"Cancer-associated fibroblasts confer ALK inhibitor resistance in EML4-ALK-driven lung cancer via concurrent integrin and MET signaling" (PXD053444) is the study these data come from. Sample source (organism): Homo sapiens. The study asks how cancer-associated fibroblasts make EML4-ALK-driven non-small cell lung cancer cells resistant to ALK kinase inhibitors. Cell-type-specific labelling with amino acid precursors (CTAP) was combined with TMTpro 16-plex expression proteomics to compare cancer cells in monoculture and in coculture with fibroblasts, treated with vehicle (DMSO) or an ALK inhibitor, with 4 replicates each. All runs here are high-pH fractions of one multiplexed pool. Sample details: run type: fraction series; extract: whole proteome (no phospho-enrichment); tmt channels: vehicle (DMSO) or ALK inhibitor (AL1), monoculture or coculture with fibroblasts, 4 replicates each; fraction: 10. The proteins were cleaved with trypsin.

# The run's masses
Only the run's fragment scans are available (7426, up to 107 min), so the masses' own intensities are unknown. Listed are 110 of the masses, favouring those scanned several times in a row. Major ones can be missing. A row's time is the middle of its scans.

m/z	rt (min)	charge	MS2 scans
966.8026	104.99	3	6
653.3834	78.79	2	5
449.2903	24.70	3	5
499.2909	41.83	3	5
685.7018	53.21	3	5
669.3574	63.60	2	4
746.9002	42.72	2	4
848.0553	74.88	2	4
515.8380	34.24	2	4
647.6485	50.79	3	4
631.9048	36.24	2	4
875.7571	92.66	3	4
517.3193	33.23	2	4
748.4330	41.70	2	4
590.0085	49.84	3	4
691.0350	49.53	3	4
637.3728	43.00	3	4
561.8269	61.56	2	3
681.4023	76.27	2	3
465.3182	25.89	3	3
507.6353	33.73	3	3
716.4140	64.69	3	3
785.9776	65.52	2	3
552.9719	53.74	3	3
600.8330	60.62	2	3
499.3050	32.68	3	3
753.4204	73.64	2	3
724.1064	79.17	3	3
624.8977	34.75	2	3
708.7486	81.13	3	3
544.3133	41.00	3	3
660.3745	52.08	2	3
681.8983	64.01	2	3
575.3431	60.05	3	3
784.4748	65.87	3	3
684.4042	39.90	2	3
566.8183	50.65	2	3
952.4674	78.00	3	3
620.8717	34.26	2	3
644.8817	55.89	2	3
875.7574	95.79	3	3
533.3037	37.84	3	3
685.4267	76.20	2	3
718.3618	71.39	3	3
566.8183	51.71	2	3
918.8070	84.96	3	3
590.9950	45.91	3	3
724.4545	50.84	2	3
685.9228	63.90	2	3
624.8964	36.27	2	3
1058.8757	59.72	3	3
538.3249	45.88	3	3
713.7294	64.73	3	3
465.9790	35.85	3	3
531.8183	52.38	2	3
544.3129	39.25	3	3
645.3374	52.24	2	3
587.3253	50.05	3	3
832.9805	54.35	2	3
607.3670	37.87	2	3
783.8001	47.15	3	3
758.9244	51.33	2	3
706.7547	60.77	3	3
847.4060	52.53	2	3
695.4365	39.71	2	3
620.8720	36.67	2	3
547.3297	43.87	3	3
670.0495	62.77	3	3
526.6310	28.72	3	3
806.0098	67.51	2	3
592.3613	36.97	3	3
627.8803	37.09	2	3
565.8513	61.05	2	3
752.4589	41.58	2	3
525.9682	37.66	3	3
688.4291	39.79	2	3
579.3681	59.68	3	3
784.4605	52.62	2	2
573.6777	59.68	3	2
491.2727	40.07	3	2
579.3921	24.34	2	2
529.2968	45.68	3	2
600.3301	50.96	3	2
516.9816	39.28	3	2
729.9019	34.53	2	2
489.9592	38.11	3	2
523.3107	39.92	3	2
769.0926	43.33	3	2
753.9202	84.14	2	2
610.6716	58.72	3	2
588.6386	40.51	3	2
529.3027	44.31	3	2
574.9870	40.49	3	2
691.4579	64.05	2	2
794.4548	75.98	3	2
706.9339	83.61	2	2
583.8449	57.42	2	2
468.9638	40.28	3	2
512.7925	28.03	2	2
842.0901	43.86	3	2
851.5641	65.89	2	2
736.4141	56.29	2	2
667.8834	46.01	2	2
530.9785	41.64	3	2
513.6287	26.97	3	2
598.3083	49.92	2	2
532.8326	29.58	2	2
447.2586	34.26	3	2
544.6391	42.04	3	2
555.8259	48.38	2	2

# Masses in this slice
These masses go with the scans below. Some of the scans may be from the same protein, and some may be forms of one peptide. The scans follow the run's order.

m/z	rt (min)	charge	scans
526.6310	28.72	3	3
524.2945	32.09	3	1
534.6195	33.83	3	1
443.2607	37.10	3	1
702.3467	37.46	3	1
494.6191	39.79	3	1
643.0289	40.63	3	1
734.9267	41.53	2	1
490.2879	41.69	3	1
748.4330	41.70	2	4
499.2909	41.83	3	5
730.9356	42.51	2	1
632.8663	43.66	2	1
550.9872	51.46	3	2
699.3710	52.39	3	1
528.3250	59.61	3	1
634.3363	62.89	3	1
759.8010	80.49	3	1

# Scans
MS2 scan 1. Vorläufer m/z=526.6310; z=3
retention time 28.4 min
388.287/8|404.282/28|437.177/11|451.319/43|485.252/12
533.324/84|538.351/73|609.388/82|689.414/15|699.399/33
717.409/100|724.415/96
Call: [TMTpro]-VEPSHDASK[TMTpro]
Confidence in the match: near certain
Protein: Filamin-A (FLNA, P21333)
Marked peaks:
717.409	b4
724.415	y4
533.324	b2
609.388	y3
538.351	y2
451.319	y1
699.399	b4-H2O
404.282	b1
689.414	a4
485.252	b6^2+
437.177	int. PSHD

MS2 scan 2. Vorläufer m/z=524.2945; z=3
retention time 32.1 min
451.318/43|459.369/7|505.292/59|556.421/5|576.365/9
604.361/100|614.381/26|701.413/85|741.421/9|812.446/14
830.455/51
Call: [TMTpro]-AEVHESYK[TMTpro]
Confidence in the match: near certain
Protein: Peroxisomal acyl-coenzyme A oxidase 1 (ACOX1, Q15067)
Marked peaks:
604.361	b3
701.413	y3
505.292	b2
830.455	y4
451.318	y1
614.381	y2
812.446	y4-H2O
576.365	a3
741.421	b4

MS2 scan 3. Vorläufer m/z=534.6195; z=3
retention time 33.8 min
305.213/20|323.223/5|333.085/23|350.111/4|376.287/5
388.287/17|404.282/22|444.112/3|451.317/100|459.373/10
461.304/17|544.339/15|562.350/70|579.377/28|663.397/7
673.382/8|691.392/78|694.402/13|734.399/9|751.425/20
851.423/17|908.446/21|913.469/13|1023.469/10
Call: [TMTpro]-VGTEC[Carbamidomethyl]GN[Deamidated]QK[TMTpro]
Confidence in the match: near certain
Protein: Filamin-A (FLNA, P21333)
Marked peaks:
451.317	y1
691.392	b4
562.350	b3
579.377	y2
333.085	int. C[Carbamidomethyl]GN[Deamidated]
404.282	b1
908.446	b6
751.425	y4
305.213	tag ion
461.304	b2
851.423	b5
544.339	b3-H2O
694.402	y3
1023.469	b7
734.399	y4-NH3
673.382	b4-H2O
663.397	a4
376.287	a1

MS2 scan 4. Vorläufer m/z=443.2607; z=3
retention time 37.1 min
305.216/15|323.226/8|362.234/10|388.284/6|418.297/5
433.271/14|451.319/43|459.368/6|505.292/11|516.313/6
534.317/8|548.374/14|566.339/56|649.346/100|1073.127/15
Call: [TMTpro]-GATDIDK[TMTpro]
Confidence in the match: near certain
Protein: Integrin alpha-V (ITGAV, P06756)
Marked peaks:
649.346	b4
566.339	y2
451.319	y1
433.271	b2
362.234	b1
534.317	b3
516.313	b3-H2O

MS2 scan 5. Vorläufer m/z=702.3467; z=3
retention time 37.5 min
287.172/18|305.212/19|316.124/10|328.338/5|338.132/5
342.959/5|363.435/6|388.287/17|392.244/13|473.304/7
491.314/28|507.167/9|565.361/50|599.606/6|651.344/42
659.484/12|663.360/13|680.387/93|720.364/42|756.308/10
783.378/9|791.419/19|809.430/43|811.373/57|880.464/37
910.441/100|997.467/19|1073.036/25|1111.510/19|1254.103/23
Call: [TMTpro]-SVC[Carbamidomethyl]C[Carbamidomethyl]VSNNAEDNK[TMTpro]
Confidence in the match: near certain
Protein: Nuclear pore complex protein Nup153 (NUP153, P49790)
Marked peaks:
910.441	b5
680.387	y3
811.373	b4
565.361	y2
809.430	y4
651.344	b3
880.464	y5
491.314	b2
997.467	b6
791.419	y4-H2O
305.212	tag ion
1111.510	b7
392.244	b1
663.360	y3-NH3
316.124	int. SNN
783.378	a4
507.167	int. C[Carbamidomethyl]C[Carbamidomethyl]VS
473.304	b2-H2O

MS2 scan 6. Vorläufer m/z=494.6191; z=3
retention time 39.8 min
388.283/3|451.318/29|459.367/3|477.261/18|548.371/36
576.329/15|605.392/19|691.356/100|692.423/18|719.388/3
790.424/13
Call: [TMTpro]-GDVDVSGPK[TMTpro]
Confidence in the match: near certain
Protein: Neuroblast differentiation-associated protein AHNAK (AHNAK, Q09666)
Marked peaks:
691.356	b4
548.371	y2
451.318	y1
605.392	y3
477.261	b2
692.423	y4
576.329	b3
790.424	b5

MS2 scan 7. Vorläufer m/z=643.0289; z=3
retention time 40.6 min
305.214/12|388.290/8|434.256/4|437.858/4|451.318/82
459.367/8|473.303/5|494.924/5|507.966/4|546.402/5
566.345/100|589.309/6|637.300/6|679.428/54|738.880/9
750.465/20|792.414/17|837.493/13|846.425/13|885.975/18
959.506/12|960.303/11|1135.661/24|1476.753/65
Call: [TMTpro]-ERSDALNSAIDK[TMTpro]
Confidence in the match: near certain
Protein: Catenin alpha-1 (CTNNA1, P35221)
Marked peaks:
566.345	y2
451.318	y1
1476.753	b11
679.428	y3
1135.661	y8
750.465	y4
792.414	b4
837.493	y5
846.425	b5-NH3
959.506	b6-NH3
305.214	tag ion
738.880	b11^2+
589.309	b8^2+
434.256	b1

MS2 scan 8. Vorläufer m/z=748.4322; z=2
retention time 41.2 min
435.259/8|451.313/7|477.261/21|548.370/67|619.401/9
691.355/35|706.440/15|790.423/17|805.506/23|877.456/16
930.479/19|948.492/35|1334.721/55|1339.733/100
Call: [TMTpro]-GDVDVSAPK[TMTpro]
Confidence in the match: near certain
Protein: Neuroblast differentiation-associated protein AHNAK (AHNAK, Q09666)
Marked peaks:
548.370	y2
691.355	b4
948.492	b7
805.506	y5
477.261	b2
930.479	b7-H2O
790.423	b5
877.456	b6
706.440	y4
619.401	y3
451.313	y1

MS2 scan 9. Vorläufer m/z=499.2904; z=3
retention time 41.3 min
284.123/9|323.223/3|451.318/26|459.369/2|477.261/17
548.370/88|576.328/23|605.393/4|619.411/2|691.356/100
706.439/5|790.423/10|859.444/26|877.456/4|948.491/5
Same neutral mass as scan 8, in a different charge state and at about the same time. The peaks in common include that scan's b4, b5, b6, b7, y1, y2, y3 and y4.
Call: [TMTpro]-GDVDVSAPK[TMTpro]
Confidence in the match: near certain
Protein: Neuroblast differentiation-associated protein AHNAK (AHNAK, Q09666)
Marked peaks:
691.356	b4
548.370	y2
859.444	b6-H2O
451.318	y1
576.328	b3
477.261	b2
790.423	b5
706.439	y4
948.491	b7
877.456	b6
619.411	y3

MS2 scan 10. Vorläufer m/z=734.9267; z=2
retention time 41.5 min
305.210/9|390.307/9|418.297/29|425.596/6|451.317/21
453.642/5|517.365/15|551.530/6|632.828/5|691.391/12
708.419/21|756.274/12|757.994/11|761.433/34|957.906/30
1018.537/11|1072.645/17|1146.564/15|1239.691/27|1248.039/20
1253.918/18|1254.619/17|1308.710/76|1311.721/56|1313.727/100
Call: [TMTpro]-LVEDQEK[TMTpro]
Confidence in the match: very likely
Protein: B-cell receptor-associated protein 29 (BCAP29, Q9UHQ4)
Marked peaks:
761.433	b4
418.297	b1
451.317	y1
708.419	y3
517.365	b2
691.391	y3-NH3
1018.537	b6

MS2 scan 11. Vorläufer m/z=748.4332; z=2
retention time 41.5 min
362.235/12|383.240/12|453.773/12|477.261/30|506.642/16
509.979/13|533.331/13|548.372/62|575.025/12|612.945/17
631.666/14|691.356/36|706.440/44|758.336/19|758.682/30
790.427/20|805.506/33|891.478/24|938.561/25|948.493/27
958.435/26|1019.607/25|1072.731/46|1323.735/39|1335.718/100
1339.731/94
Call: [TMTpro]-GDVDVTGPK[TMTpro]
Confidence in the match: very likely
Next best: [TMTpro]-GDVDVSAPK[TMTpro] [long shot]
More than one peptide fits the precursor and some of the fragments.
Protein: Neuroblast differentiation-associated protein AHNAK (AHNAK, Q09666)
Marked peaks, taking the likeliest candidate:
548.372	y2
706.440	y4
691.356	b4
805.506	y5
477.261	b2
948.493	b7
1019.607	y7
891.478	b6
790.427	b5
362.235	b1

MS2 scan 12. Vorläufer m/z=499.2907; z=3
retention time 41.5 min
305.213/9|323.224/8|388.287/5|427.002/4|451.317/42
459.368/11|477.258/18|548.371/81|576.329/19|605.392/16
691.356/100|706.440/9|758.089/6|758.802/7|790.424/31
The same neutral mass as scan 11, at another charge and at about the same time. Shared peaks include that scan's b2, b4, b5, y2 and y4.
Call: [TMTpro]-GDVDVTGPK[TMTpro]
Confidence in the match: very likely
Protein: Neuroblast differentiation-associated protein AHNAK (AHNAK, Q09666)
Marked peaks:
691.356	b4
548.371	y2
451.317	y1
790.424	b5
576.329	b3
477.258	b2
605.392	y3
305.213	tag ion
706.440	y4

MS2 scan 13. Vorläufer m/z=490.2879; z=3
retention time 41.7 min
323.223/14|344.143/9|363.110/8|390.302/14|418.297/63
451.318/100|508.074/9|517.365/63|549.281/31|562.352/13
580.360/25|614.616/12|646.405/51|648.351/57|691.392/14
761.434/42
The same neutral mass as scan 10, in a different charge state and at about the same time. Shared peaks include that scan's b1, b2, b4 and y1.
Call: [TMTpro]-LVEDQEK[TMTpro]
Confidence in the match: near certain
Protein: B-cell receptor-associated protein 29 (BCAP29, Q9UHQ4)
Marked peaks:
451.318	y1
418.297	b1
517.365	b2
646.405	b3
761.434	b4
580.360	y2
691.392	y3-NH3
390.302	a1
562.352	y2-H2O
344.143	int. VED

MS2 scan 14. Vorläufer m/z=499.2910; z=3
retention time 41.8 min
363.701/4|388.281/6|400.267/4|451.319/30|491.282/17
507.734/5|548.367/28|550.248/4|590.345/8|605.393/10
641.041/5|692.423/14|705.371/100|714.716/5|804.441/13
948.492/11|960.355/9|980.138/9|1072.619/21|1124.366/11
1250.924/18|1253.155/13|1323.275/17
Call: [TMTpro]-ADVDVSGPK[TMTpro]
Confidence in the match: near certain
Protein: Neuroblast differentiation-associated protein AHNAK (AHNAK, Q09666)
Marked peaks:
705.371	b4
451.319	y1
548.367	y2
491.282	b2
692.423	y4
804.441	b5
948.492	b7
605.393	y3
590.345	b3

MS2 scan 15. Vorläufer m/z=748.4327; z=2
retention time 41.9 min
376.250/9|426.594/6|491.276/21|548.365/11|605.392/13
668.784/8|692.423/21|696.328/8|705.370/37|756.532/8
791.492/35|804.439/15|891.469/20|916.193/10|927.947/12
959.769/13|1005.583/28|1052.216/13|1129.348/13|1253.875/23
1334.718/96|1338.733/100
Same neutral mass as scan 14, in a different charge state and at about the same time. The peaks in common include scan 14's b2, b4, b5, y2, y3 and y4.
Call: [TMTpro]-ADVDVSGPK[TMTpro]
Confidence in the match: near certain
Protein: Neuroblast differentiation-associated protein AHNAK (AHNAK, Q09666)
Marked peaks:
705.370	b4
791.492	y5
1005.583	y7
491.276	b2
692.423	y4
891.469	b6
804.439	b5
605.392	y3
548.365	y2
376.250	b1

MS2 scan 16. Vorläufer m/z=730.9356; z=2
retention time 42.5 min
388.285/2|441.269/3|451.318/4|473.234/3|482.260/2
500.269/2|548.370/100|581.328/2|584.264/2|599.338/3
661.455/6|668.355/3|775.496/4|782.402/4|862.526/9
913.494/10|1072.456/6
Call: VIVESASNIPK[TMTpro]
Confidence in the match: near certain
Protein: Myoferlin (MYOF, Q9NZM1)
Marked peaks:
548.370	y2
913.494	b9
862.526	y5
661.455	y3
451.318	y1
775.496	y4
782.402	b8-H2O
668.355	b7-H2O
599.338	b6
441.269	b4
581.328	b6-H2O

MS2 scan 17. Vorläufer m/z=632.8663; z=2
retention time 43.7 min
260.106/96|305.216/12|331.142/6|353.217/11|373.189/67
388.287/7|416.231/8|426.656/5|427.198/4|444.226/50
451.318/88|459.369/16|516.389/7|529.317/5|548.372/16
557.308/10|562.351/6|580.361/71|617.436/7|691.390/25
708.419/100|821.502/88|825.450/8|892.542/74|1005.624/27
Call: C[Carbamidomethyl]VIALQEK[TMTpro]
Confidence in the match: near certain
Protein: Catenin alpha-1 (CTNNA1, P35221)
Marked peaks:
708.419	y3
260.106	b2
821.502	y4
451.318	y1
892.542	y5
580.361	y2
373.189	b3
444.226	b4
1005.624	y6
691.390	y3-NH3
557.308	b5
416.231	a4
562.351	y2-H2O
529.317	a5

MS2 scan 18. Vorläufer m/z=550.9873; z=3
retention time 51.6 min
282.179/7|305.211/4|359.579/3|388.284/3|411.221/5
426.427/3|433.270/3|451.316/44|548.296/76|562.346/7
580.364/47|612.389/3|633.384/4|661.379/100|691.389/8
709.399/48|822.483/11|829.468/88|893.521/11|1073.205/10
Call: unknown

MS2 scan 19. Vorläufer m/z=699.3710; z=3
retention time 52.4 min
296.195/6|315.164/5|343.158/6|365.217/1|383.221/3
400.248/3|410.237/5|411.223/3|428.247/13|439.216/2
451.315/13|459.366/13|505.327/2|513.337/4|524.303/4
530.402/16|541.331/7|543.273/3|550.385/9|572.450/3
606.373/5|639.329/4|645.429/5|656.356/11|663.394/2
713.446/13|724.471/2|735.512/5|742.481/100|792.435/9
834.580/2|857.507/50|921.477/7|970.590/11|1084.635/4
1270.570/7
Call: [TMTpro]-SITGEEM[Oxidation]SDIYVK[TMTpro]
Confidence in the match: near certain
Protein: Myoferlin (MYOF, Q9NZM1)
Marked peaks:
451.315	y1
713.446	y3
792.435	b5
550.385	y2
1270.570	b9
921.477	b6
606.373	b3
663.394	b4
505.327	b2

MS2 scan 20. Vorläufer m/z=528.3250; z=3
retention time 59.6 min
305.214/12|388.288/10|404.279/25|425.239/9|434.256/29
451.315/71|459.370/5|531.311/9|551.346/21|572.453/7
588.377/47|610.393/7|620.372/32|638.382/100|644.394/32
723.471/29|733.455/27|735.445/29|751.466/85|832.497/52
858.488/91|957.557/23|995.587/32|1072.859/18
Call: [TMTpro]-VFSIPFHK[TMTpro]
Confidence in the match: near certain
Protein: Integrin alpha-2 (ITGA2, P17301)
Marked peaks:
638.382	b3
751.466	b4
451.315	y1
832.497	y4
588.377	y2
620.372	b3-H2O
995.587	b6
735.445	y3
723.471	a4
733.455	b4-H2O
404.279	b1
551.346	b2
305.214	tag ion
610.393	a3

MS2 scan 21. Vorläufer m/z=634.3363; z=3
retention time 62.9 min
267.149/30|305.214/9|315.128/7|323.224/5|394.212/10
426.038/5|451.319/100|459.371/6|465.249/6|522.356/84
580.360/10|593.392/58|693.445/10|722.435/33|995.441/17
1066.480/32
Call: FFVADTANEALEAAK[TMTpro]
Confidence in the match: near certain
Protein: Succinate--CoA ligase [GDP-forming] subunit beta, mitochondrial (SUCLG2, Q96I99)
Marked peaks:
451.319	y1
522.356	y2
593.392	y3
722.435	y4
1066.480	b10
267.149	a2
995.441	b9
394.212	b3
305.214	tag ion
315.128	int. ANE
465.249	b4

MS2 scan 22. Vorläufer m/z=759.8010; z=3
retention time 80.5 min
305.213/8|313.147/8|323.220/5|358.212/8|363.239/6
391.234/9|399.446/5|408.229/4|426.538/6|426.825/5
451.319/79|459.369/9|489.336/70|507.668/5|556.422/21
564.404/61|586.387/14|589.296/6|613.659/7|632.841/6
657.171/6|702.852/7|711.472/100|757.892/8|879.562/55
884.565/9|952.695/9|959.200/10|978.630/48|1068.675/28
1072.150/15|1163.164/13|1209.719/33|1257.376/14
Call: [TMTpro]-IAPPPVVSSGPFLFIK[TMTpro]
Confidence in the match: near certain
Protein: Neuropilin-1 (NRP1, O14786)
Marked peaks:
711.472	y3
451.319	y1
489.336	b2
564.404	y2
879.562	b6
978.630	b7
1209.719	b10
1068.675	y6
586.387	b3
391.234	int. PPPV
305.213	tag ion
358.212	int. PFL
408.229	int. FLF

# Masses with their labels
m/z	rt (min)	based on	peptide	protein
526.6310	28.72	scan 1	[TMTpro]-VEPSHDASK[TMTpro]	FLNA
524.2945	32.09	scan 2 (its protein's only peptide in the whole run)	[TMTpro]-AEVHESYK[TMTpro]	ACOX1 (rests on one peptide)
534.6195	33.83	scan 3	[TMTpro]-VGTEC[Carbamidomethyl]GN[Deamidated]QK[TMTpro]	FLNA
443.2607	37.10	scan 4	[TMTpro]-GATDIDK[TMTpro]	ITGAV
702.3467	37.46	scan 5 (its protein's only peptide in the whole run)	[TMTpro]-SVC[Carbamidomethyl]C[Carbamidomethyl]VSNNAEDNK[TMTpro]	NUP153 (rests on one peptide)
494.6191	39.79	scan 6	[TMTpro]-GDVDVSGPK[TMTpro]	AHNAK
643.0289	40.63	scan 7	[TMTpro]-ERSDALNSAIDK[TMTpro]	CTNNA1
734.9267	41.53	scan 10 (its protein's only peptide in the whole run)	[TMTpro]-LVEDQEK[TMTpro]	BCAP29 (rests on one peptide)
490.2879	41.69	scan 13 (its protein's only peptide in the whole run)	[TMTpro]-LVEDQEK[TMTpro]	BCAP29 (rests on one peptide)
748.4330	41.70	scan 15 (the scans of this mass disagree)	[TMTpro]-ADVDVSGPK[TMTpro]	AHNAK
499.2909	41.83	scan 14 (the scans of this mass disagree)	[TMTpro]-ADVDVSGPK[TMTpro]	AHNAK
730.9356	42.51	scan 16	VIVESASNIPK[TMTpro]	MYOF
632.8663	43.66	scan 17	C[Carbamidomethyl]VIALQEK[TMTpro]	CTNNA1
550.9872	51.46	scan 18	unknown	-
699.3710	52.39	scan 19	[TMTpro]-SITGEEM[Oxidation]SDIYVK[TMTpro]	MYOF
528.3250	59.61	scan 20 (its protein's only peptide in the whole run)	[TMTpro]-VFSIPFHK[TMTpro]	ITGA2 (rests on one peptide)
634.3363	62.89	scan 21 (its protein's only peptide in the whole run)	FFVADTANEALEAAK[TMTpro]	SUCLG2 (rests on one peptide)
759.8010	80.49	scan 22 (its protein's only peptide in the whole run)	[TMTpro]-IAPPPVVSSGPFLFIK[TMTpro]	NRP1 (rests on one peptide)

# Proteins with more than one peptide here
- Scans 1 and 3: 2 peptides of Filamin-A (FLNA, P21333). These scans cover residues 570-578 and 866-874 of its 2647 residues.
- Scans 6, 8, 9, 11, 12, 14 and 15: 4 peptides of Neuroblast differentiation-associated protein AHNAK (AHNAK, Q09666). These scans cover residues 1409-1417, 2328-2336, 2851-2859 and 3309-3317 of its 5890 residues.
- Scans 7 and 17: 2 peptides of Catenin alpha-1 (CTNNA1, P35221). These scans cover residues 359-370 and 526-533 of its 906 residues.
- Scans 16 and 19: 2 peptides of Myoferlin (MYOF, Q9NZM1). These scans cover residues 4-14 and 1806-1818 of its 2061 residues.